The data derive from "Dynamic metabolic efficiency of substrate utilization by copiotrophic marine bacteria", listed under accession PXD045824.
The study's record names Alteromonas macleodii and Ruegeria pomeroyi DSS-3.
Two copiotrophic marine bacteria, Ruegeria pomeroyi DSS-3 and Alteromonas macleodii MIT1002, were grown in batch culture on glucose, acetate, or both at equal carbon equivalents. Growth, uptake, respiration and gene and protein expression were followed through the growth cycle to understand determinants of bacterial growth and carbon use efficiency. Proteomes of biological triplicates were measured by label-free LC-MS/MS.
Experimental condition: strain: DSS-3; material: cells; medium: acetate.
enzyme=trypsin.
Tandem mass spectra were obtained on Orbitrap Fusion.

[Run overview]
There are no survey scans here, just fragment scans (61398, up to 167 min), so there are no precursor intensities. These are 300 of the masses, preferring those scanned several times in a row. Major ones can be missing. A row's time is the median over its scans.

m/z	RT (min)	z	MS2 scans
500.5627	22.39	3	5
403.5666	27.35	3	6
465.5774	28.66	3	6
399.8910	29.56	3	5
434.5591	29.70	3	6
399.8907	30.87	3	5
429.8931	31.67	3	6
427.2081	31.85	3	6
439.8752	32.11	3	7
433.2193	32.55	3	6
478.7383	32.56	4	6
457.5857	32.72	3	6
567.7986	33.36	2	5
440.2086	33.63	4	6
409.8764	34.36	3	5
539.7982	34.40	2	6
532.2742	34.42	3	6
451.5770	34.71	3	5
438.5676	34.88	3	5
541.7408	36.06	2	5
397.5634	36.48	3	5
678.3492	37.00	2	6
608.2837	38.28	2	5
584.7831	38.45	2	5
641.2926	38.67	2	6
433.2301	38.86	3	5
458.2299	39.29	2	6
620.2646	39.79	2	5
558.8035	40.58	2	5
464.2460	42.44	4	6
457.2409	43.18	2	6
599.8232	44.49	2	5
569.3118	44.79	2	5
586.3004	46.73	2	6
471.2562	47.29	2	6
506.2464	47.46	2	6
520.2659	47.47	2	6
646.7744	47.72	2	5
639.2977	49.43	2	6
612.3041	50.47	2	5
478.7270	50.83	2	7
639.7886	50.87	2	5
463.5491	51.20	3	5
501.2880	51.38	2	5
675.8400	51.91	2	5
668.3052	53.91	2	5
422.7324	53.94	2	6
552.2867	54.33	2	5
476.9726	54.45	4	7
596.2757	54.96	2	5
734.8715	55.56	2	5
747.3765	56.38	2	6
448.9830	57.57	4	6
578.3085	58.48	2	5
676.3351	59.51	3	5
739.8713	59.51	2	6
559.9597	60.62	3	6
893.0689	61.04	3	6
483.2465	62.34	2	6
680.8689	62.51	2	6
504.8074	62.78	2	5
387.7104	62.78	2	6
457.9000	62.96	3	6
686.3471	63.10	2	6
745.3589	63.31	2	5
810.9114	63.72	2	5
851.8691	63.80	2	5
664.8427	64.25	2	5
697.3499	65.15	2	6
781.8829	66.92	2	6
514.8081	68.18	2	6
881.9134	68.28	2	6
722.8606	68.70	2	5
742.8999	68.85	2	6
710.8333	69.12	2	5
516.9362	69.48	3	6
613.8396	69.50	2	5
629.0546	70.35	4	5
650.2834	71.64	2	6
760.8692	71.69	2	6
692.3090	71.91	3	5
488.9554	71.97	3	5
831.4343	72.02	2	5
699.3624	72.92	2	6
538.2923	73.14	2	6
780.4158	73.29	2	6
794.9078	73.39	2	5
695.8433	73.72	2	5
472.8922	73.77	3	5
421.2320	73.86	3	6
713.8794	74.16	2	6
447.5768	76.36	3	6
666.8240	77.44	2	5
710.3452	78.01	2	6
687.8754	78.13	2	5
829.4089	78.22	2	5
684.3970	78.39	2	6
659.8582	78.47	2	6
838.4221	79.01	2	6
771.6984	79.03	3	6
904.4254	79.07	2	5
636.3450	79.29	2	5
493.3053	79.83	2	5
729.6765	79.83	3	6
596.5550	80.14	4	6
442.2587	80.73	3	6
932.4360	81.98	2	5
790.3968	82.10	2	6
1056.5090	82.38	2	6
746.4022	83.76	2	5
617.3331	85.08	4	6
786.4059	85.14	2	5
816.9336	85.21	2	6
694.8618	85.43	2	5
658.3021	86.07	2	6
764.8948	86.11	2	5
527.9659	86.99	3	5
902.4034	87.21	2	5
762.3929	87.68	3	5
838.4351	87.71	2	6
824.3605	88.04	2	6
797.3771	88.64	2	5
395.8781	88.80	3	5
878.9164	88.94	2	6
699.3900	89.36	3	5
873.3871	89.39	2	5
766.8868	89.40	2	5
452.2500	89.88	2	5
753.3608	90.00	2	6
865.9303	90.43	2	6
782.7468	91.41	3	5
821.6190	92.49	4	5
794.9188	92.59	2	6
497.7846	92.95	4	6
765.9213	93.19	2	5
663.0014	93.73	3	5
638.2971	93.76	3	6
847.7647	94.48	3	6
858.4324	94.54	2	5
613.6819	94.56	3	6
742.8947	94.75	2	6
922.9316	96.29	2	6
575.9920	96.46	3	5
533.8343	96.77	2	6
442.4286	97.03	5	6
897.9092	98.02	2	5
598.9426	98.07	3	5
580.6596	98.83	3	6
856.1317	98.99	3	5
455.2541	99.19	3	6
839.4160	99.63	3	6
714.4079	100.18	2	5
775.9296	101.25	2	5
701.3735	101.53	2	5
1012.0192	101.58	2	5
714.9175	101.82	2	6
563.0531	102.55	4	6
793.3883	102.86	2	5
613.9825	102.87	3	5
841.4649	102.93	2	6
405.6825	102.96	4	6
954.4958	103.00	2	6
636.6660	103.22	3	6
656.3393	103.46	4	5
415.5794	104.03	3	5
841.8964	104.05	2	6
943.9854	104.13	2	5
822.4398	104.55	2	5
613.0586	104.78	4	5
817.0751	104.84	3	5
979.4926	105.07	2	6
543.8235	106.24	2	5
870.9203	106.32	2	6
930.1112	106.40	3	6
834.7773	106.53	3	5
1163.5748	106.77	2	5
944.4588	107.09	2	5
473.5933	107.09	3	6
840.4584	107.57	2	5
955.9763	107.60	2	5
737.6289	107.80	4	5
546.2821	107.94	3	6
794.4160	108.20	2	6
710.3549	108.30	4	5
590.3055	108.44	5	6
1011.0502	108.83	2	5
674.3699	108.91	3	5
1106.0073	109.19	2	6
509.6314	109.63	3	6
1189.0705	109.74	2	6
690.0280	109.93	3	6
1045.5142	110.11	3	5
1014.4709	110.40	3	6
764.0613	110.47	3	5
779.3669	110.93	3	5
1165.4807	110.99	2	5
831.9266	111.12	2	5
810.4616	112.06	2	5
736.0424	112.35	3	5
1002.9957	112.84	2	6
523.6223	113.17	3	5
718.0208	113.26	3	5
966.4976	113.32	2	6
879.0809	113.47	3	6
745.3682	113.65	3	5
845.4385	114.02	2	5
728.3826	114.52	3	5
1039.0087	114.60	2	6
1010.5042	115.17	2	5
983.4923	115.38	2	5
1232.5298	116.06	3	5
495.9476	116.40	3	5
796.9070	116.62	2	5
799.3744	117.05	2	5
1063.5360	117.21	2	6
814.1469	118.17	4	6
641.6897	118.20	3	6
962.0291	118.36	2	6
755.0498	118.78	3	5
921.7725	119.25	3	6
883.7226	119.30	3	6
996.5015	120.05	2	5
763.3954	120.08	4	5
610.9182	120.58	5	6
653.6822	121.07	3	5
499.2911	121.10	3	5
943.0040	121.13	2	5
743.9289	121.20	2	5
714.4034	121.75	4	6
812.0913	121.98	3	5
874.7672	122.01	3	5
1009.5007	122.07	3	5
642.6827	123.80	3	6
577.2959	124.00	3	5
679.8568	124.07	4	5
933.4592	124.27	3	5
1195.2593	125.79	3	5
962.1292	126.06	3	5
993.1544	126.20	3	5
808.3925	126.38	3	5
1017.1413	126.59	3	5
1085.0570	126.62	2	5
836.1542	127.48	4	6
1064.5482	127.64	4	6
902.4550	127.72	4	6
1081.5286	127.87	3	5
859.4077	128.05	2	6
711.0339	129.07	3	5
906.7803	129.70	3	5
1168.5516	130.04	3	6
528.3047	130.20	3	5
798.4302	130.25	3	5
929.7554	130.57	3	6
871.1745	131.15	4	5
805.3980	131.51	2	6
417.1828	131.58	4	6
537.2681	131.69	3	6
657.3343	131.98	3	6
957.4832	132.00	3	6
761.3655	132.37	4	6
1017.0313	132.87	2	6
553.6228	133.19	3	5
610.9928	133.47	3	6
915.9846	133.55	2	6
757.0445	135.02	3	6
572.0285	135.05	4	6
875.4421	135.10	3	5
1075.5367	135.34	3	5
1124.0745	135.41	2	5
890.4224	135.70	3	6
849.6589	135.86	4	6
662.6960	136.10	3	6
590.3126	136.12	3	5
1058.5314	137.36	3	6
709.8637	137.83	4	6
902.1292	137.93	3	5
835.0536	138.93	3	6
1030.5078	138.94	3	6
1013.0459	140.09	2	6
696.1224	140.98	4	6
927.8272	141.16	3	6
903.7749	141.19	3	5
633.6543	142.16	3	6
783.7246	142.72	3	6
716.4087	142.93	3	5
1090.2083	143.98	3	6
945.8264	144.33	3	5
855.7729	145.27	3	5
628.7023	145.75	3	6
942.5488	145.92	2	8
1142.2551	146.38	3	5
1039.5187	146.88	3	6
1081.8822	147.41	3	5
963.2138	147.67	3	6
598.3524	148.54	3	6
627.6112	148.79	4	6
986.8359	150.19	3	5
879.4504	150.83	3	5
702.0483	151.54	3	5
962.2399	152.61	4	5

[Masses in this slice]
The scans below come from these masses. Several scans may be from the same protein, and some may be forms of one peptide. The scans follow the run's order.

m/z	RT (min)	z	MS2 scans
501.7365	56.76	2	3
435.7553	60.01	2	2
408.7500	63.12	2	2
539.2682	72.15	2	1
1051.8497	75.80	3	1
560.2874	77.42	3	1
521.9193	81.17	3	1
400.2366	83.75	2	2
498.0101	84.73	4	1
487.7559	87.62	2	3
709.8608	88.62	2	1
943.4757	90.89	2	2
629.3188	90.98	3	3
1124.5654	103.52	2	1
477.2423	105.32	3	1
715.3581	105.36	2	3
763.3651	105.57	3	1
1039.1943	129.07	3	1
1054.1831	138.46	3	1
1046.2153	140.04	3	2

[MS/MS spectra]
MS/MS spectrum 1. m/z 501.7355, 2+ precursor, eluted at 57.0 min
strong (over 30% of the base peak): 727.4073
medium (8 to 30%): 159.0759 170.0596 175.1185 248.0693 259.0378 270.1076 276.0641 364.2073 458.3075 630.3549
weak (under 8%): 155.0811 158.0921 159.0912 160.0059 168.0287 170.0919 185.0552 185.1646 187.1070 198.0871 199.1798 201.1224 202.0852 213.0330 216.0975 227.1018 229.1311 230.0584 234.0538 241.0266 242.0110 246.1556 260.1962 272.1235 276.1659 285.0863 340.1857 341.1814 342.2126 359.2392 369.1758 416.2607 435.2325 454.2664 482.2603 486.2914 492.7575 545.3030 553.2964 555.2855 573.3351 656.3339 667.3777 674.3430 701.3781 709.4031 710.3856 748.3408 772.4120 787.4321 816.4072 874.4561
First choice: DC[Carbamidomethyl]PGDVLAR
Estimated probability: 99%
Could also be: none
Protein: NADH-quinone oxidoreductase subunit D (nuoD, Q5LPR7)
Interpreted peaks:
155.08 → internal PG
158.09 → y1-NH3
175.12 → y1
229.13 → y2-NH3
246.16 → y2
248.07 → a2
270.11 → internal PGD
272.12 → internal GDV
276.06 → b2
342.21 → y3-NH3
359.24 → y3
364.21 → y7++
369.18 → internal PGDV
458.31 → y4
482.26 → internal PGDVL
553.30 → internal PGDVLA
573.34 → y5
630.35 → y6
709.40 → y7-H2O
710.39 → y7-NH3
727.41 → y7

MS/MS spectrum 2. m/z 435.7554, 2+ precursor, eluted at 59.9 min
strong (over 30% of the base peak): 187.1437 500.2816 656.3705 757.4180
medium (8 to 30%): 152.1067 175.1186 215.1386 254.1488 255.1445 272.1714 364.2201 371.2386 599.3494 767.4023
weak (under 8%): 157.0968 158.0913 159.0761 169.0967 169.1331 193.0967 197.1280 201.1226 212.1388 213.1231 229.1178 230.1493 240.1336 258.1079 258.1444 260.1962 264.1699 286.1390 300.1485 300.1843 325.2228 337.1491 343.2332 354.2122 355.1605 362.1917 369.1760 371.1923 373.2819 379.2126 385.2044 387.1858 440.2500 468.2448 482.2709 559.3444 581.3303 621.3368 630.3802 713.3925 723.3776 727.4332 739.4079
First choice: LTGVEVPR
Estimated probability: 99%
Could also be: none
Protein: NADH-quinone oxidoreductase subunit D (nuoD, Q5LPR7)
Interpreted peaks:
157.10 → internal GV
158.09 → y1-NH3
159.08 → internal TG
175.12 → y1
187.14 → a2
197.13 → b2-H2O
201.12 → internal VE-CO
215.14 → b2
229.12 → internal VE
254.15 → b3-H2O
255.14 → y2-NH3
258.14 → internal TGV
272.17 → y2
286.14 → internal GVE
354.21 → y3-NH3
371.24 → y3
379.21 → y7++
385.20 → internal GVEV
387.19 → internal TGVE
482.27 → y4-H2O
500.28 → y4
581.33 → b6-H2O
656.37 → y6
739.41 → y7-H2O
757.42 → y7
Looks chimeric with: AAPAADLIK (2+, m/z 435.26): b3 240.13, y2 260.20, y3 373.28, y5 559.34, y6 630.38, y7 727.43

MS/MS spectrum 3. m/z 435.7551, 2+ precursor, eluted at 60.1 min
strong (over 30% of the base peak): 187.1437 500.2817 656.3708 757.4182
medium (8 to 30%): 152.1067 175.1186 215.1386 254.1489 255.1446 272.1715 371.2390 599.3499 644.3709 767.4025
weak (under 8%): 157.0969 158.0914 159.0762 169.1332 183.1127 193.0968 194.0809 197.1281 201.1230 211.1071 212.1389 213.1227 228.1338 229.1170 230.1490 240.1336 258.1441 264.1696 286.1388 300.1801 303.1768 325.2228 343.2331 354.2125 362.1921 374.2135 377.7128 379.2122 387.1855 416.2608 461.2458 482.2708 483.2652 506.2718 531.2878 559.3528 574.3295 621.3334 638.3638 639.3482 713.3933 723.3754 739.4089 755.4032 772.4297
Same precursor as scan 2 and at about the same time. The peaks in common include that scan's b2, y1, y2, y3, y4, y6, y7 and y7++.
First choice: LTGVEVPR
Estimated probability: 99%
Could also be: none
Protein: NADH-quinone oxidoreductase subunit D (nuoD, Q5LPR7)
Interpreted peaks:
157.10 → internal GV
158.09 → y1-NH3
159.08 → internal TG
175.12 → y1
187.14 → a2
197.13 → b2-H2O
201.12 → internal VE-CO
211.11 → internal VE-H2O
215.14 → b2
229.12 → internal VE
240.13 → internal TGV-H2O
254.15 → b3-H2O
255.14 → y2-NH3
258.14 → internal TGV
272.17 → y2
286.14 → internal GVE
300.18 → y5++
354.21 → y3-NH3
371.24 → y3
379.21 → y7++
387.19 → internal TGVE
482.27 → y4-H2O
500.28 → y4
638.36 → y6-H2O
639.35 → y6-NH3
656.37 → y6
739.41 → y7-H2O
757.42 → y7

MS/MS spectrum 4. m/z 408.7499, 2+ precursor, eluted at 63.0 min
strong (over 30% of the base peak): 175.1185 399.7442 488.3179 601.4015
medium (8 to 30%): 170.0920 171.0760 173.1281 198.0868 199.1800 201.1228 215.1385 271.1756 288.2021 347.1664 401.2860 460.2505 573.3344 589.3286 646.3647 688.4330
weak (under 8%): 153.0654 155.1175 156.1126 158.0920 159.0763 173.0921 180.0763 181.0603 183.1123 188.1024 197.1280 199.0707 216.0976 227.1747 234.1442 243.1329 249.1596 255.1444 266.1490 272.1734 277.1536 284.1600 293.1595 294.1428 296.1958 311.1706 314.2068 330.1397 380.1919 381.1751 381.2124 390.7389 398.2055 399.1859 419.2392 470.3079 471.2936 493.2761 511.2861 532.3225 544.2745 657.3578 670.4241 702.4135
First choice: QSISIIR
Estimated probability: 99%
Could also be: none
Protein: NADH-quinone oxidoreductase subunit D (nuoD, Q5LPR7)
Interpreted peaks:
158.09 → y1-NH3
173.13 → internal SI-CO
175.12 → y1
183.11 → internal SI-H2O
188.10 → a2
198.09 → b2-H2O
199.07 → b2-NH3
199.18 → internal II-CO
201.12 → internal SI
216.10 → b2
227.17 → internal II
271.18 → y2-NH3
288.20 → y2
296.20 → internal ISI-H2O
311.17 → b3-H2O
314.21 → internal ISI
398.21 → b4-H2O
399.19 → b4-NH3
399.74 → precursor-H2O++
401.29 → y3
470.31 → y4-H2O
471.29 → y4-NH3
488.32 → y4
511.29 → b5-H2O
601.40 → y5
670.42 → y6-H2O
688.43 → y6

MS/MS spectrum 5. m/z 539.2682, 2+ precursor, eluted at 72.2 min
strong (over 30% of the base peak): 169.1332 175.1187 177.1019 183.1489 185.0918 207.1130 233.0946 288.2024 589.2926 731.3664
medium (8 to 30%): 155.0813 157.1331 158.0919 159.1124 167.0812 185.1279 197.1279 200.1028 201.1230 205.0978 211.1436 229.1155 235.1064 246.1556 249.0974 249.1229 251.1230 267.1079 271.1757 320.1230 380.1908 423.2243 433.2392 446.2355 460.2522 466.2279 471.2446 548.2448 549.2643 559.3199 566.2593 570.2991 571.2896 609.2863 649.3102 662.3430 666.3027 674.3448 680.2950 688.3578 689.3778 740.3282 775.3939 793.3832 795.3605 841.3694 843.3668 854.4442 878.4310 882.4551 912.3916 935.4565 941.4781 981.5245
First choice: AAGFGDLAEAR
Estimated probability: 99%
Could also be: none
Protein: SPOR domain-containing protein (SPO2503, Q5LQI7)
Interpreted peaks:
158.09 → y1-NH3
175.12 → y1
200.10 → b3
246.16 → y2
320.12 → internal FGD
446.24 → y4
559.32 → y5
674.34 → y6
731.37 → y7
878.43 → y8
935.46 → y9
Looks chimeric with: EHIDANYSVEGDLR (3+, m/z 539.92): b2 267.11, y2 288.20, b3 380.19, y4 460.25, b5 566.26, y5 589.29, b6 680.30, y6 688.36, y7 775.39, b7 843.37

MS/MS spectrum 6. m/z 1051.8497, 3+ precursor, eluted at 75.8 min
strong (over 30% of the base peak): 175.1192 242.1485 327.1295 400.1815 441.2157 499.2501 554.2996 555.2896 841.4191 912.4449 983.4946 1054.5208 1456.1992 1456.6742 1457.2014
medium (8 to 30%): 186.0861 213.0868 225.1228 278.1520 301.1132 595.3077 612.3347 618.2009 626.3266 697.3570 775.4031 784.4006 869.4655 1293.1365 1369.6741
First choice: IQPDNPGGTPADHQGLSVNTVAAAGSAAPPADR picked at isotope +1
Estimated probability: 85%
Could also be: none
Protein: SPOR domain-containing protein (SPO2503, Q5LQI7)
Interpreted peaks:
175.12 → y1
186.09 → internal QG
213.09 → internal PD
225.12 → b2-NH3
242.15 → b2
278.15 → y5++
327.13 → internal PDN
441.22 → y4-NH3
555.29 → y5
626.33 → y6
697.36 → y7
784.40 → y8
841.42 → y9
912.44 → y10
983.49 → y11
1054.52 → y12
1293.14 → y28++
1456.20 → y31++

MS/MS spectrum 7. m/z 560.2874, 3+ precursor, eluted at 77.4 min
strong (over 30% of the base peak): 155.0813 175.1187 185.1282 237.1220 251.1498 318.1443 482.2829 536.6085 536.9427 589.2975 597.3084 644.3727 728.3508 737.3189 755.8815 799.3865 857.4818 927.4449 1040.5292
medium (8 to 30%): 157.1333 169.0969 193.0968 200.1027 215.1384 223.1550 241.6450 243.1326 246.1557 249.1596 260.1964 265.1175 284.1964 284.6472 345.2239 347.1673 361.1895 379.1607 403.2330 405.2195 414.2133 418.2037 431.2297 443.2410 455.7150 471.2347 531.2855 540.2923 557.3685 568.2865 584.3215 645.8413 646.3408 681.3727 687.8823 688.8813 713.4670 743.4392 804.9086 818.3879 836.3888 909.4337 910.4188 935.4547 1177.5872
First choice: APGYLHLQAMDHVAR
Estimated probability: 99%
Could also be: none
Protein: NADH-quinone oxidoreductase subunit D (nuoD, Q5LPR7)
Interpreted peaks:
169.10 → b2
175.12 → y1
241.65 → y4++
246.16 → y2
318.14 → internal PGY
345.22 → y3
414.21 → internal YLH
431.23 → internal PGYL
455.72 → y8-NH3++
471.23 → internal GYLH
482.28 → y4
536.61 → y14+++
536.94 → y14+++ 13C
568.29 → internal PGYLH
589.30 → y10++
597.31 → y5
645.84 → y11++
646.34 → y11++ 13C
681.37 → internal PGYLHL
728.35 → y6
755.88 → y13++
799.39 → y7
909.43 → y8-H2O
910.42 → y8-NH3
927.44 → y8
1040.53 → y9
1177.59 → y10
Looks chimeric with: AIVVGAFDGDR (2+, m/z 560.29): b2 185.13, b3 284.20, y3 347.17, y7 737.32, y8 836.39, y9 935.45

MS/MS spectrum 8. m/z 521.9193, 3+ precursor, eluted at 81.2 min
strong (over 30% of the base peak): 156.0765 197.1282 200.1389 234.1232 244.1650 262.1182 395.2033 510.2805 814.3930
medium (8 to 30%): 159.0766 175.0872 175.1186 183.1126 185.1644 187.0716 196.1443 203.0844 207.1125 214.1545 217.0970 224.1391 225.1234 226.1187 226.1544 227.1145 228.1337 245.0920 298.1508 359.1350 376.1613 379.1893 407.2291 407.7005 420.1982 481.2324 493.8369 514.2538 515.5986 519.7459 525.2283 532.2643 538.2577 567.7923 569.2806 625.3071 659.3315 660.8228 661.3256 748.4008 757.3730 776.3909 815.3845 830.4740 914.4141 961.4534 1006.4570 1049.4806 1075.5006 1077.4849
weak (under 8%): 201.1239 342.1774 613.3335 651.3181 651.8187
First choice: NFNINFGPQHPAAH
Estimated probability: 99%
Could also be: none
Protein: NADH-quinone oxidoreductase subunit D (nuoD, Q5LPR7)
Interpreted peaks:
156.08 → y1
227.11 → y2
234.12 → a2
245.09 → b2-NH3
262.12 → b2
298.15 → y3
342.18 → internal NIN
359.14 → b3-NH3
376.16 → b3
379.19 → y7++
395.20 → y4
407.70 → y8++
420.20 → internal GPQH
481.23 → y9++
532.26 → y5
538.26 → y10++
651.82 → y12++
757.37 → y7
814.39 → y8
961.45 → y9
1075.50 → y10

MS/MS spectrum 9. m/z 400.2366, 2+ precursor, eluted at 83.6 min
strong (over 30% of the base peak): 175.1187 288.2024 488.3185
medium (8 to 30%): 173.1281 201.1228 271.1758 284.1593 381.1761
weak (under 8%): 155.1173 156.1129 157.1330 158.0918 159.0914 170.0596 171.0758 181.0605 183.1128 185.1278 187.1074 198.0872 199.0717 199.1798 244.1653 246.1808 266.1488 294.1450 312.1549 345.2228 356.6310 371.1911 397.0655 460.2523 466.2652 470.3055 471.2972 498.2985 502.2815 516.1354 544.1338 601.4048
Compared with scan 4, the neutral mass is about 17.03 Da lighter. The peaks in common include scan 4's y1, y2, y4 and y5. Moved by the same mass: scan 4's b2 to 199.07.
First choice: [Gln->pyro-Glu]-QSISIIR
Estimated probability: 99%
Could also be: none
Protein: NADH-quinone oxidoreductase subunit D (nuoD, Q5LPR7)
Interpreted peaks:
158.09 → y1-NH3
171.08 → a2
173.13 → internal SI-CO
175.12 → y1
181.06 → b2-H2O
183.11 → internal SI-H2O
199.07 → b2
201.12 → internal SI
271.18 → y2-NH3
284.16 → a3
288.20 → y2
294.15 → b3-H2O
312.15 → b3
381.18 → b4-H2O
470.31 → y4-H2O
471.30 → y4-NH3
488.32 → y4
601.40 → y5

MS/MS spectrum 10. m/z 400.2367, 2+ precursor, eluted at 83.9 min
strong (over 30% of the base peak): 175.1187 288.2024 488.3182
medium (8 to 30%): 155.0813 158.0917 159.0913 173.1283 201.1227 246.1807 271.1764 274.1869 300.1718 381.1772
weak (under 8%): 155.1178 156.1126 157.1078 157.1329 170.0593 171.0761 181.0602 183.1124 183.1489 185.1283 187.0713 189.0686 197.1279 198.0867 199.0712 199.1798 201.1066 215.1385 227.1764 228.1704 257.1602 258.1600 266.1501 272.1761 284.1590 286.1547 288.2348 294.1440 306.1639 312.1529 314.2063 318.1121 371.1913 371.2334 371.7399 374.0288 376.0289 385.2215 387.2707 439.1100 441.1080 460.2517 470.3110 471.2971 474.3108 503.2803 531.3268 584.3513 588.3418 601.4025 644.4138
Same precursor as scan 9 and at about the same time. Recurring here: scan 9's b2, b3, y1, y2, y4 and y5.
First choice: [Gln->pyro-Glu]-QSISIIR
Estimated probability: 95%
Could also be: none
Protein: NADH-quinone oxidoreductase subunit D (nuoD, Q5LPR7)
Interpreted peaks:
157.11 → y1-H2O
158.09 → y1-NH3
171.08 → a2
173.13 → internal SI-CO
175.12 → y1
181.06 → b2-H2O
183.11 → internal SI-H2O
199.07 → b2
199.18 → internal II-CO
201.12 → internal SI
227.18 → internal II
271.18 → y2-NH3
284.16 → a3
288.20 → y2
294.14 → b3-H2O
312.15 → b3
314.21 → internal ISI
381.18 → b4-H2O
470.31 → y4-H2O
488.32 → y4
601.40 → y5

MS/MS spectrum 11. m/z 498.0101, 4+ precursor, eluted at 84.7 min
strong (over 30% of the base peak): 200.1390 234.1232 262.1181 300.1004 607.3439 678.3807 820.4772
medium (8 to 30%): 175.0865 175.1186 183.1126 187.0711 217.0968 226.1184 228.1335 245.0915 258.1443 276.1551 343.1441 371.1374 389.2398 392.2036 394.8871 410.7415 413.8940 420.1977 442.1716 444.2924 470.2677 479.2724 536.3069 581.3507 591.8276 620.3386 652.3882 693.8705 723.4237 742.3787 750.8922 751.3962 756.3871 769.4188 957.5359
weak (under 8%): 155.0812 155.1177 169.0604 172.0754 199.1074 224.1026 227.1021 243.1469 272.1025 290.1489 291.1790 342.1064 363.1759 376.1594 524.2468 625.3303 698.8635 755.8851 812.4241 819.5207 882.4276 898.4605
Against scan 8, the neutral mass is about 425.28 Da heavier. Recurring here: scan 8's b2 and b3. Shifted by that mass: scan 8's y1 to 581.35 (y5 here), y2 to 652.39 (y6 here), y3 to 723.42 (y7 here), y4 to 820.48 (y8 here), y5 to 957.54 (y9 here).
First choice: NFNINFGPQHPAAHGVLR
Estimated probability: 99%
Could also be: none
Protein: NADH-quinone oxidoreductase subunit D (nuoD, Q5LPR7)
Interpreted peaks:
155.08 → internal GP
175.12 → y1
200.14 → internal NI-CO
226.12 → internal PQ
228.13 → internal NI
234.12 → a2
245.09 → b2-NH3
262.12 → b2
291.18 → y5++
363.18 → internal PQH
376.16 → b3
394.89 → y11+++
410.74 → y8++
413.89 → y12+++
420.20 → internal GPQH
444.29 → y4
479.27 → y9++
581.35 → y5
591.83 → y11++
620.34 → y12++
652.39 → y6
693.87 → y13++
723.42 → y7
742.38 → y14-NH3++
750.89 → y14++
751.40 → y14++ 13C
820.48 → y8
957.54 → y9

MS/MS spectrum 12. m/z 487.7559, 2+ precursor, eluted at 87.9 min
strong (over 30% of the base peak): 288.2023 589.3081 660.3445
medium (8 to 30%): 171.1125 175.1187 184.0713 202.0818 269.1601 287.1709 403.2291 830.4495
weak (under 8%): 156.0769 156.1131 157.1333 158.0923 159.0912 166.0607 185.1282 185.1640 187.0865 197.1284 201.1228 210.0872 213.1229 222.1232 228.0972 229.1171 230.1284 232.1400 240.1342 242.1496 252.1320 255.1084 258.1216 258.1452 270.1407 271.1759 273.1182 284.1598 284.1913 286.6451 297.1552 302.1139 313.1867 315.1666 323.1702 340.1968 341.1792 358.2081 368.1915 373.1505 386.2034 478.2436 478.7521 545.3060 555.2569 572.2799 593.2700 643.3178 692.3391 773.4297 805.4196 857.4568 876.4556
First choice: GSGLAWDLR
Estimated probability: 99%
Could also be: none
Protein: NADH-quinone oxidoreductase subunit D (nuoD, Q5LPR7)
Interpreted peaks:
157.13 → internal LA-CO
158.09 → y1-NH3
159.09 → imm(W)
171.11 → internal GL
175.12 → y1
184.07 → b3-H2O
185.13 → internal LA
201.12 → internal DL-CO
202.08 → b3
229.12 → internal DL
230.13 → internal AW-CO
240.13 → internal SGL-H2O
242.15 → internal GLA
258.12 → internal AW
258.15 → internal SGL
271.18 → y2-NH3
286.65 → y4-NH3++
287.17 → a4
288.20 → y2
297.16 → b4-H2O
302.11 → internal WD
315.17 → b4
358.21 → a5
368.19 → b5-H2O
373.15 → internal AWD
386.20 → b5
403.23 → y3
478.75 → precursor-H2O++
572.28 → b6
589.31 → y4
643.32 → y5-NH3
660.34 → y5
773.43 → y6
830.45 → y7

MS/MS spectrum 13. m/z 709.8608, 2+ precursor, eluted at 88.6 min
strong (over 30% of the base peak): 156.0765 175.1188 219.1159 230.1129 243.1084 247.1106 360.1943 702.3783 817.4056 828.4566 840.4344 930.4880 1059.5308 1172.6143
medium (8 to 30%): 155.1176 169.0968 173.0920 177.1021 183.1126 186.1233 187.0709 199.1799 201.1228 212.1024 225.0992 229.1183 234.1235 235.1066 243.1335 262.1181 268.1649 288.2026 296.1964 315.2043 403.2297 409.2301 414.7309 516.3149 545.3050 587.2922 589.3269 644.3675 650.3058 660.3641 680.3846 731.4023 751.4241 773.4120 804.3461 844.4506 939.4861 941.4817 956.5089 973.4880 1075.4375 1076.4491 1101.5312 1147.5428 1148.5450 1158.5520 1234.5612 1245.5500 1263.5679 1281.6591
First choice: M[Oxidation]VLELDGEIVER
Estimated probability: 99%
Could also be: none
Protein: NADH-quinone oxidoreductase subunit D (nuoD, Q5LPR7)
Interpreted peaks:
175.12 → y1
183.11 → b2-CH4SO
219.12 → a2
247.11 → b2
296.20 → b3-CH4SO
360.19 → b3
403.23 → y3
516.31 → y4
702.38 → y6
817.41 → y7
930.49 → y8
1059.53 → y9
1172.61 → y10
Looks chimeric with: AASVATGLATDGDFTATGLPHR (3+, m/z 710.36): b3 230.11, y3 409.23, y6 680.38, y7 751.42

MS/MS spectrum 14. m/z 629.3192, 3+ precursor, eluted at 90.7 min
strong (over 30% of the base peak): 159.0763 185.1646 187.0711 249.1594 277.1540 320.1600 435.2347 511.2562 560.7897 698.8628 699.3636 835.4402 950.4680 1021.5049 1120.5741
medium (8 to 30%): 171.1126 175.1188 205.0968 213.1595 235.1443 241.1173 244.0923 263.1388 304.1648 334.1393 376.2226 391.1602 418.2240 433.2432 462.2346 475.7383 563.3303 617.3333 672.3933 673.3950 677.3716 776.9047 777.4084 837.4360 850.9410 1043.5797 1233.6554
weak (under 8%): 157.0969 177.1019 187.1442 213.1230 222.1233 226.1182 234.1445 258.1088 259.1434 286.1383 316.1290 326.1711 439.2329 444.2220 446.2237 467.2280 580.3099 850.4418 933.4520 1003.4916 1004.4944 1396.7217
First choice: GEFGVYLVADGTNKPYR
Estimated probability: 99%
Could also be: none
Protein: NADH-quinone oxidoreductase subunit D (nuoD, Q5LPR7)
Interpreted peaks:
157.10 → internal GV
159.08 → a2
171.11 → internal VA
175.12 → y1
177.10 → internal FG-CO
185.16 → internal LV-CO
187.07 → b2
205.10 → internal FG
213.16 → internal LV
235.14 → internal VY-CO
244.09 → internal ADG
249.16 → internal YL-CO
263.14 → internal VY
277.15 → internal YL
286.14 → internal VAD
304.16 → internal FGV
316.13 → b3-H2O
320.16 → internal GVY
334.14 → b3
376.22 → internal VYL
391.16 → b4
418.22 → y7++
433.24 → internal GVYL
435.23 → y3
467.23 → y8-NH3++
475.74 → y8++
511.26 → y9++
560.79 → y10++
563.33 → y4
617.33 → y11++
677.37 → y5
698.86 → y12++
699.36 → y12++ 13C
776.90 → y14++
777.41 → y14++ 13C
835.44 → y7
850.44 → y15++
850.94 → y15++ 13C
950.47 → y8
1003.49 → y9-H2O
1021.50 → y9
1120.57 → y10
1233.66 → y11
1396.72 → y12

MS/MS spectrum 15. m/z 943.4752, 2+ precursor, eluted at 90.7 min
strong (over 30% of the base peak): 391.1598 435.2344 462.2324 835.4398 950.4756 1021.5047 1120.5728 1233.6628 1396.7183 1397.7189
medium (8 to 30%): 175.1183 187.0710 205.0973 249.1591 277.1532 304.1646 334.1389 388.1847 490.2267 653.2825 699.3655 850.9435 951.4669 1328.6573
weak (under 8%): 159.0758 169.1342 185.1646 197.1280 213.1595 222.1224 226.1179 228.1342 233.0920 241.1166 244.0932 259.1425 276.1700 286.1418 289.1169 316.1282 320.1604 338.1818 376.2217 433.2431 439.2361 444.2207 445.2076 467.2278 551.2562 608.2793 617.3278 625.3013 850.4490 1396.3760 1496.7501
Same neutral mass as scan 14, at another charge and at about the same time. The peaks in common include scan 14's y7, y8, y9, y10, y11, y11++, y12 and y15++.
First choice: GEFGVYLVADGTNKPYR
Estimated probability: 99%
Could also be: none
Protein: NADH-quinone oxidoreductase subunit D (nuoD, Q5LPR7)
Interpreted peaks:
159.08 → a2
175.12 → y1
185.16 → internal LV-CO
187.07 → b2
205.10 → internal FG
213.16 → internal LV
244.09 → internal ADG
249.16 → internal YL-CO
277.15 → internal YL
286.14 → internal VAD
304.16 → internal FGV
316.13 → b3-H2O
320.16 → internal GVY
334.14 → b3
338.18 → y2
376.22 → internal VYL
391.16 → b4
433.24 → internal GVYL
435.23 → y3
462.23 → a5
467.23 → y8-NH3++
490.23 → b5
617.33 → y11++
835.44 → y7
850.45 → y15++
850.94 → y15++ 13C
950.48 → y8
1021.50 → y9
1120.57 → y10
1233.66 → y11
1396.72 → y12
1397.72 → y12 13C

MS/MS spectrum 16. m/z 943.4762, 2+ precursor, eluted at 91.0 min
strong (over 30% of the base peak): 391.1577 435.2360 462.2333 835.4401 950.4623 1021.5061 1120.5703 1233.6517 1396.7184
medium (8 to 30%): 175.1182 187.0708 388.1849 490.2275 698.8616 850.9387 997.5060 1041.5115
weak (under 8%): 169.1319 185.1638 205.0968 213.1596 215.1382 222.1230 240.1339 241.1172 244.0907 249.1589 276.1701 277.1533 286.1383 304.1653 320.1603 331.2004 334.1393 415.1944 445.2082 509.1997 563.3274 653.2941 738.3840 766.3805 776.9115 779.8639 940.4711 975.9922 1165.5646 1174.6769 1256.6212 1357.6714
Same precursor as scan 15 and at about the same time. Recurring here: scan 15's y1, y3, y7, y8, y9, y10, y11 and y12.
First choice: GEFGVYLVADGTNKPYR
Estimated probability: 99%
Could also be: none
Protein: NADH-quinone oxidoreductase subunit D (nuoD, Q5LPR7)
Interpreted peaks:
175.12 → y1
185.16 → internal LV-CO
187.07 → b2
205.10 → internal FG
213.16 → internal LV
244.09 → internal ADG
249.16 → internal YL-CO
277.15 → internal YL
286.14 → internal VAD
304.17 → internal FGV
320.16 → internal GVY
334.14 → b3
391.16 → b4
435.24 → y3
462.23 → a5
490.23 → b5
563.33 → y4
653.29 → b6
698.86 → y12++
738.38 → a7
766.38 → b7
776.91 → y14++
835.44 → y7
950.46 → y8
1021.51 → y9
1120.57 → y10
1233.65 → y11
1396.72 → y12

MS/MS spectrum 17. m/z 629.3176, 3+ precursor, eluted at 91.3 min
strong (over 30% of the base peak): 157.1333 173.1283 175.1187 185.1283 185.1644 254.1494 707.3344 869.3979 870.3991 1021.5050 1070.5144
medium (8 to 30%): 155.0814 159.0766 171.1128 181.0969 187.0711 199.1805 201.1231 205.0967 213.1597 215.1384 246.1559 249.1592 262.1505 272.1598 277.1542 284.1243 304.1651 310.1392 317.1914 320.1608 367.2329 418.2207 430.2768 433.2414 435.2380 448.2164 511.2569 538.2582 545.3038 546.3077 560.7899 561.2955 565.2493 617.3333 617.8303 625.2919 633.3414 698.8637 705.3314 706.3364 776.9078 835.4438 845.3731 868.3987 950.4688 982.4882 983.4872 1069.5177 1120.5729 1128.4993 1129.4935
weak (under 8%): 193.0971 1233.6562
The same precursor as scan 14. The peaks in common include scan 14's y9, y9++, y10, y10++, y11, y11++, y12++ and y14++.
First choice: GEFGVYLVADGTNKPYR
Estimated probability: 99%
Could also be: none
Protein: NADH-quinone oxidoreductase subunit D (nuoD, Q5LPR7)
Interpreted peaks:
159.08 → a2
175.12 → y1
187.07 → b2
304.17 → internal FGV
320.16 → internal GVY
418.22 → y7++
433.24 → internal GVYL
435.24 → y3
511.26 → y9++
546.31 → y4-NH3
560.79 → y10++
561.30 → y10++ 13C
617.33 → y11++
617.83 → y11++ 13C
698.86 → y12++
776.91 → y14++
835.44 → y7
950.47 → y8
1021.51 → y9
1120.57 → y10
1233.66 → y11
Looks chimeric with: LVITPTEPGEGYSFESR (3+, m/z 627.98): b2 213.16, y2 262.15, y4 538.26, y5 625.29, y7 845.37, y10 1128.50

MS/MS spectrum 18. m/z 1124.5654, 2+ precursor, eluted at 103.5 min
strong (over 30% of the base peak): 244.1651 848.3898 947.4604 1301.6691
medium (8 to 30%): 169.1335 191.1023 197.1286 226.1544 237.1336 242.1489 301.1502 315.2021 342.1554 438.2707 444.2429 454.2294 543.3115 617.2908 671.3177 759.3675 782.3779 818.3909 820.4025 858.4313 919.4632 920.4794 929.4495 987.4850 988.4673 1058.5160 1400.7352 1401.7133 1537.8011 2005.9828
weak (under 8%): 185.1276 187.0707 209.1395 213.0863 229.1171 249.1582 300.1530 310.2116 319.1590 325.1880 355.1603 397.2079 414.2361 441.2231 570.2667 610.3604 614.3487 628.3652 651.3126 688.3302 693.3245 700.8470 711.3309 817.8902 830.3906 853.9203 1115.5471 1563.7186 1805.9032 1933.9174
First choice: LYTEGFHVPAGEVYAAVEAPK
Estimated probability: 99%
Could also be: none
Protein: NADH-quinone oxidoreductase subunit D (nuoD, Q5LPR7)
Interpreted peaks:
169.13 → internal VP-CO
187.07 → internal EG
197.13 → internal VP
209.14 → internal HV-CO
226.15 → y2-H2O
229.12 → internal EV
237.13 → internal HV
242.15 → internal AAV
244.17 → y2
249.16 → a2
300.15 → internal AVE
315.20 → y3
325.19 → internal VPAG
342.16 → internal GFH
355.16 → internal PAGE
397.21 → internal VEAP
441.22 → internal GFHV
444.24 → y4
454.23 → internal PAGEV
543.31 → y5
614.35 → y6
617.29 → internal PAGEVY
651.31 → b12++
693.32 → b6-H2O
700.85 → b13++
711.33 → b6
782.38 → b14++
817.89 → b15++
848.39 → b7
919.46 → a8
929.45 → b8-H2O
947.46 → b8
1115.55 → b10
1301.67 → y13
1400.74 → y14
1537.80 → y15
1933.92 → b18

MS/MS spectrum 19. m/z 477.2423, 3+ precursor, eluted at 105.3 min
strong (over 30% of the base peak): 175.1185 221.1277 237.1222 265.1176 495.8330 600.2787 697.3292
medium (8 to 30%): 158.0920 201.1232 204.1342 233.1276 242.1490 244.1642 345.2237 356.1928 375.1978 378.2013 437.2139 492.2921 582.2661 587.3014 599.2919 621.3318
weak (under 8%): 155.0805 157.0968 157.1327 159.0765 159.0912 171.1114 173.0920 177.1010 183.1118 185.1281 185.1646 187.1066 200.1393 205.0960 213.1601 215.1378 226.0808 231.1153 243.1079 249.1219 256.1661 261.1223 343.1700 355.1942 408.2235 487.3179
First choice: TYLQNLPYFDR
Estimated probability: 99%
Could also be: none
Protein: NADH-quinone oxidoreductase subunit D (nuoD, Q5LPR7)
Interpreted peaks:
158.09 → y1-NH3
175.12 → y1
233.13 → internal PY-CO
237.12 → a2
242.15 → internal LQ
243.11 → internal QN
261.12 → internal PY
265.12 → b2
356.19 → internal LQN
378.20 → b3
437.21 → y3
582.27 → y4-H2O
600.28 → y4
697.33 → y5

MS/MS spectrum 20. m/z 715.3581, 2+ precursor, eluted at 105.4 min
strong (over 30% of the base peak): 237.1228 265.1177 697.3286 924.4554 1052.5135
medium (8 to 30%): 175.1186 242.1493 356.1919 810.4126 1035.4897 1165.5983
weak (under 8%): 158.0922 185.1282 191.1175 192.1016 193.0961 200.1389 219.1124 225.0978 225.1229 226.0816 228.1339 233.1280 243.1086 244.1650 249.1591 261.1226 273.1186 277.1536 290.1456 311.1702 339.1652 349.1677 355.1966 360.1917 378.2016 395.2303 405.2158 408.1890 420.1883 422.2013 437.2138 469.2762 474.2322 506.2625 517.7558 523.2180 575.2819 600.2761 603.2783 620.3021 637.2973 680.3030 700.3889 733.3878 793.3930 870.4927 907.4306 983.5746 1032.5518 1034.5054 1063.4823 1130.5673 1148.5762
The same neutral mass as scan 19, in a different charge state and at about the same time. Recurring here: that scan's b2, b3, y1, y3, y4 and y5.
First choice: TYLQNLPYFDR
Estimated probability: 99%
Could also be: none
Protein: NADH-quinone oxidoreductase subunit D (nuoD, Q5LPR7)
Interpreted peaks:
158.09 → y1-NH3
175.12 → y1
200.14 → internal NL-CO
228.13 → internal NL
233.13 → internal PY-CO
237.12 → a2
242.15 → internal LQ
243.11 → internal QN
249.16 → internal YL-CO
261.12 → internal PY
265.12 → b2
273.12 → y2-NH3
277.15 → internal YL
290.15 → y2
349.17 → y5++
356.19 → internal LQN
360.19 → b3-H2O
378.20 → b3
405.22 → internal YLQ
408.19 → internal PYF
420.19 → y3-NH3
437.21 → y3
469.28 → internal LQNL
506.26 → b4
517.76 → y8-H2O++
523.22 → internal PYFD
600.28 → y4
603.28 → b5-NH3
620.30 → b5
680.30 → y5-NH3
697.33 → y5
733.39 → b6
793.39 → y6-NH3
810.41 → y6
907.43 → y7-NH3
924.46 → y7
1034.51 → y8-H2O
1035.49 → y8-NH3
1052.51 → y8
1148.58 → y9-NH3
1165.60 → y9

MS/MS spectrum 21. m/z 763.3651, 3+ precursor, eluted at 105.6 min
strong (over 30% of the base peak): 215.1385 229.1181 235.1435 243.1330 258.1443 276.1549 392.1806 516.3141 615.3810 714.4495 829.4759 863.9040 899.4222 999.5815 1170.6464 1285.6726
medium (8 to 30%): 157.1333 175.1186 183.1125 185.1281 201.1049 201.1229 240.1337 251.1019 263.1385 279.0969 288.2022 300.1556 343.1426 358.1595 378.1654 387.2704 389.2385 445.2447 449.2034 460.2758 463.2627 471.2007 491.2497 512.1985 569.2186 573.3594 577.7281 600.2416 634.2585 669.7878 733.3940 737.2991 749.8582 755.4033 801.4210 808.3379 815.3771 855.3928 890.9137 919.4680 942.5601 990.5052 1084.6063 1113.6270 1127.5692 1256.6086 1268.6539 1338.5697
First choice: LDYVAPMNQEHAWC[Carbamidomethyl]LAIEK
Estimated probability: 99%
Could also be: none
Protein: NADH-quinone oxidoreductase subunit D (nuoD, Q5LPR7)
Interpreted peaks:
201.12 → a2
229.12 → b2
258.14 → y2-H2O
276.15 → y2
343.14 → internal PMN
378.17 → internal DYV
389.24 → y3
392.18 → b3
449.20 → internal DYVA
460.28 → y4
471.20 → internal PMNQ
491.25 → b4
573.36 → y5
600.24 → internal PMNQE
733.39 → y6
737.30 → internal PMNQEH
749.86 → y12++
815.38 → y13++
855.39 → y14-NH3++
863.90 → y14++
890.91 → y15-NH3++
899.42 → y15++
919.47 → y7
990.51 → y8
1127.57 → y9
1256.61 → y10

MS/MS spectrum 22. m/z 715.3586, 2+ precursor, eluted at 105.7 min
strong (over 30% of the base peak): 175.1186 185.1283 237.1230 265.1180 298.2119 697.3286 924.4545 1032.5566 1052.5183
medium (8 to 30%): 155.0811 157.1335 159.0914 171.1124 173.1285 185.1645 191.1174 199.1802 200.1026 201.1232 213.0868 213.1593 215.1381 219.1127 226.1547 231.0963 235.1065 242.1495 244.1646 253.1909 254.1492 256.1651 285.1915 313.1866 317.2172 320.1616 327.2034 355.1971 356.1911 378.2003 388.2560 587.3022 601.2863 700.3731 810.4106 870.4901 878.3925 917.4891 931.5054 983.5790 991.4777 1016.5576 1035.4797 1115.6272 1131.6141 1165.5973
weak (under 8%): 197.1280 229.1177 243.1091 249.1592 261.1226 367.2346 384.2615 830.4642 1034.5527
The same precursor as scan 20 and at about the same time. The peaks in common include that scan's b2, b3, y1, y5, y6, y7, y8 and y9.
First choice: TYLQNLPYFDR
Estimated probability: 99%
Could also be: none
Protein: NADH-quinone oxidoreductase subunit D (nuoD, Q5LPR7)
Interpreted peaks:
175.12 → y1
237.12 → a2
265.12 → b2
356.19 → internal LQN
378.20 → b3
697.33 → y5
810.41 → y6
924.45 → y7
1035.48 → y8-NH3
1052.52 → y8
1165.60 → y9

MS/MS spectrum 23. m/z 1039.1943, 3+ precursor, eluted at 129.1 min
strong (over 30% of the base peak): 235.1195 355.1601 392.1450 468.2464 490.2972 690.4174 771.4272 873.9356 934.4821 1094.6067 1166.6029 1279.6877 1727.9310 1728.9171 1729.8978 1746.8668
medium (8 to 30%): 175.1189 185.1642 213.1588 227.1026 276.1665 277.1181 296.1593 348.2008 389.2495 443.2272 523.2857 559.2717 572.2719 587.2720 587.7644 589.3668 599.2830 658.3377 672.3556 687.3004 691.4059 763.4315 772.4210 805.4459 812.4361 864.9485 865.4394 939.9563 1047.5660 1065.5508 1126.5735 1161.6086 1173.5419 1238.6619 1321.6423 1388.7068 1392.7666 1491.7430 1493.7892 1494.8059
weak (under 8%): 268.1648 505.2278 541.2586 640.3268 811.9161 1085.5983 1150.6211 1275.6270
First choice: LVASDTALPEQLMPGTGLC[Carbamidomethyl]NLEDTVTLTR
Estimated probability: 99%
Could also be: none
Protein: Dihydrodipicolinate synthase family protein (SPO1701, Q5LSR5)
Interpreted peaks:
175.12 → y1
185.16 → a2
213.16 → b2
227.10 → internal PE
276.17 → y2
355.16 → internal PEQ
389.25 → y3
468.25 → b5-H2O
490.30 → y4
589.37 → y5
599.28 → internal PEQLM
640.33 → b7-H2O
658.34 → b7
690.42 → y6
771.43 → b8
805.45 → y7
873.94 → y16++
934.48 → y8
1047.57 → y9
1161.61 → y10
1238.66 → b12
1321.64 → y11
1491.74 → y13
1746.87 → y16

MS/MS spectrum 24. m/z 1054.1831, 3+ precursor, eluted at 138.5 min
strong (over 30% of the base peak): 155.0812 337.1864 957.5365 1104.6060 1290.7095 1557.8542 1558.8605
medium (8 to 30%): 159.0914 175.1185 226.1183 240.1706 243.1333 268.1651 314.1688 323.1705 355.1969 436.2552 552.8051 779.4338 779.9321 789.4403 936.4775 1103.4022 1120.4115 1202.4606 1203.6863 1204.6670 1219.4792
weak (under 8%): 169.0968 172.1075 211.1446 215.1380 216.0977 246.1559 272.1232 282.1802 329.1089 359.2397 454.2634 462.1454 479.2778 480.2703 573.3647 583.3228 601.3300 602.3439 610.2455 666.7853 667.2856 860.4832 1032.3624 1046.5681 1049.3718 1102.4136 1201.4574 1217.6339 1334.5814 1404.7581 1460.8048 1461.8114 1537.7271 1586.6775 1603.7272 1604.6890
First choice: DSSGDWDNTAAVIEAAPGLSVFPASETLLAR
Estimated probability: 99%
Could also be: none
Protein: Dihydrodipicolinate synthase family protein (SPO1701, Q5LSR5)
Interpreted peaks:
155.08 → internal PG
159.09 → imm(W)
169.10 → internal AP
175.12 → y1
215.14 → internal TL
216.10 → internal NT
226.12 → internal APG
243.13 → internal IE
246.16 → y2
268.17 → internal PGL
272.12 → internal EAA
314.17 → internal IEA
329.11 → b4-H2O
355.20 → internal PGLS
359.24 → y3
454.26 → internal PGLSV
462.15 → b5
479.28 → y9++
552.81 → y10++
573.36 → y5
601.33 → internal PGLSVF
602.34 → y11++
779.43 → y15++
779.93 → y15++ 13C
789.44 → y7
860.48 → y8
957.54 → y9
1032.36 → b10-NH3
1049.37 → b10
1102.41 → b11-H2O
1103.40 → b11-NH3
1104.61 → y10
1120.41 → b11
1201.46 → b12-H2O
1202.46 → b12-NH3
1203.69 → y11
1219.48 → b12
1290.71 → y12
1460.80 → y14
1461.81 → y14 13C
1557.85 → y15
1558.86 → y15 13C
1586.68 → b16-NH3

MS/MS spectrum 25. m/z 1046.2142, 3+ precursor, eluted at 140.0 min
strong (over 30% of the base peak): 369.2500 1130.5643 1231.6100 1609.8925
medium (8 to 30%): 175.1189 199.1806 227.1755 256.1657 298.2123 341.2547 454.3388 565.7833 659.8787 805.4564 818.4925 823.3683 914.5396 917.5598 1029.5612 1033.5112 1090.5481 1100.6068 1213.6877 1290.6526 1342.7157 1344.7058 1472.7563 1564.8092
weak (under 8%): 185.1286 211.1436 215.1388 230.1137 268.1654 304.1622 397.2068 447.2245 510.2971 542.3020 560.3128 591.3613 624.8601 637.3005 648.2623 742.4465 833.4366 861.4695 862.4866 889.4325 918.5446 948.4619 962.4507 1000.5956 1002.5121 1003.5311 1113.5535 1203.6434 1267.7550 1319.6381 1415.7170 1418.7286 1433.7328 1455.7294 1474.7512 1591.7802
First choice: ILNHLLNVTTQAMDVGALTPPLWGFEER picked at isotope +1
Estimated probability: 99%
Could also be: none
Protein: NADH-quinone oxidoreductase subunit D (nuoD, Q5LPR7)
Interpreted peaks:
175.12 → y1
185.13 → internal AL
199.18 → a2
211.14 → internal PL
215.14 → internal LT
227.18 → b2
230.11 → internal TQ
304.16 → y2
565.78 → y9++
591.36 → b5
637.30 → y5
659.88 → b12++
818.49 → b7
823.37 → y6
917.56 → b8
1000.60 → b9-H2O
1003.53 → b19++
1033.51 → y8
1100.61 → b21++
1113.55 → y9-NH3
1130.56 → y9
1231.61 → y10
1344.71 → y11
1415.72 → y12
1455.73 → y13-NH3
1472.76 → y13
1564.81 → b14

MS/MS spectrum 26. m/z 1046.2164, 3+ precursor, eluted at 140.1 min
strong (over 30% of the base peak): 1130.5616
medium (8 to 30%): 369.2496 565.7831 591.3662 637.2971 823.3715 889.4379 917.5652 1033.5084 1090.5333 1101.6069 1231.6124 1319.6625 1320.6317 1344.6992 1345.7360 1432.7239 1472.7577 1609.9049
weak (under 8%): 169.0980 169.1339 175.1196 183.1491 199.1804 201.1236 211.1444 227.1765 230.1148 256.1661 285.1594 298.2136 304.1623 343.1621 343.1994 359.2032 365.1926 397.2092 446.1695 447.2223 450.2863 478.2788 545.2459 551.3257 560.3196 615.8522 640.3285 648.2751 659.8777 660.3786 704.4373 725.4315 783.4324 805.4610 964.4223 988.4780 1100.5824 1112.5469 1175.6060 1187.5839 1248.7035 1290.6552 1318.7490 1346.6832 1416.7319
First choice: ILNHLLNVTTQAMDVGALTPPLWGFEER picked at isotope +1
Estimated probability: 99%
Could also be: none
Protein: NADH-quinone oxidoreductase subunit D (nuoD, Q5LPR7)
Interpreted peaks:
175.12 → y1
183.15 → internal PL-CO
199.18 → a2
201.12 → internal VT
211.14 → internal PL
227.18 → b2
230.11 → internal TQ
304.16 → y2
343.16 → internal DVGA
343.20 → internal GALT
365.19 → internal LNH
446.17 → internal QAMD
450.29 → a4
478.28 → b4
551.33 → b10-H2O++
560.32 → b10++
565.78 → y9++
591.37 → b5
615.85 → b11-NH3++
637.30 → y5
659.88 → b12++
660.38 → b12++ 13C
704.44 → b6
823.37 → y6
917.57 → b8
1033.51 → y8
1100.58 → b21++
1112.55 → y9-H2O
1130.56 → y9
1231.61 → y10
1318.75 → b12
1344.70 → y11
1416.73 → b26++
1472.76 → y13

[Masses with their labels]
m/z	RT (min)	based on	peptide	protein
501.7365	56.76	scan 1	DC[Carbamidomethyl]PGDVLAR	nuoD
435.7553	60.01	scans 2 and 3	LTGVEVPR	nuoD
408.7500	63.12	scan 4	QSISIIR	nuoD
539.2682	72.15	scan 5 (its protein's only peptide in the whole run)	AAGFGDLAEAR	SPOR domain-containing protein (Q5LQI7) (rests on one peptide)
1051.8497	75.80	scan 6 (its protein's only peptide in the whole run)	IQPDNPGGTPADHQGLSVNTVAAAGSAAPPADR picked at isotope +1	SPOR domain-containing protein (Q5LQI7) (rests on one peptide)
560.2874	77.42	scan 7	APGYLHLQAMDHVAR	nuoD
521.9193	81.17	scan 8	NFNINFGPQHPAAH	nuoD
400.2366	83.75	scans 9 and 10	[Gln->pyro-Glu]-QSISIIR	nuoD
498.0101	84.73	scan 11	NFNINFGPQHPAAHGVLR	nuoD
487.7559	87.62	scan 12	GSGLAWDLR	nuoD
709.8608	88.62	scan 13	M[Oxidation]VLELDGEIVER	nuoD
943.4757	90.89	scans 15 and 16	GEFGVYLVADGTNKPYR	nuoD
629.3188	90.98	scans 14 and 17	GEFGVYLVADGTNKPYR	nuoD
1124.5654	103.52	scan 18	LYTEGFHVPAGEVYAAVEAPK	nuoD
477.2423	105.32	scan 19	TYLQNLPYFDR	nuoD
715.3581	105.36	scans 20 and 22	TYLQNLPYFDR	nuoD
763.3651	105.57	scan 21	LDYVAPMNQEHAWC[Carbamidomethyl]LAIEK	nuoD
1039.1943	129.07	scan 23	LVASDTALPEQLMPGTGLC[Carbamidomethyl]NLEDTVTLTR	Dihydrodipicolinate synthase family protein (Q5LSR5)
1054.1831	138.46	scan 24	DSSGDWDNTAAVIEAAPGLSVFPASETLLAR	Dihydrodipicolinate synthase family protein (Q5LSR5)
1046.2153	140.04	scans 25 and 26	ILNHLLNVTTQAMDVGALTPPLWGFEER picked at isotope +1	nuoD

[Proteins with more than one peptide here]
- Scans 1, 2, 3, 4, 7, 8, 9, 10, 11, 12, 13, 14, 15, 16, 17, 18, 19, 20, 21, 22, 25 and 26: 13 peptides of NADH-quinone oxidoreductase subunit D (nuoD, Q5LPR7). These scans cover residues 20-49, 69-106, 121-148, 236-244, 280-286, 294-302, 326-363 and 368-382 of its 405 residues.
- Scans 5 and 6: 2 peptides of SPOR domain-containing protein (SPO2503, Q5LQI7). These scans cover residues 141-173 and 379-389 of its 408 residues.
- Scans 23 and 24: 2 peptides of Dihydrodipicolinate synthase family protein (SPO1701, Q5LSR5). These scans cover residues 66-94 and 171-201 of its 297 residues.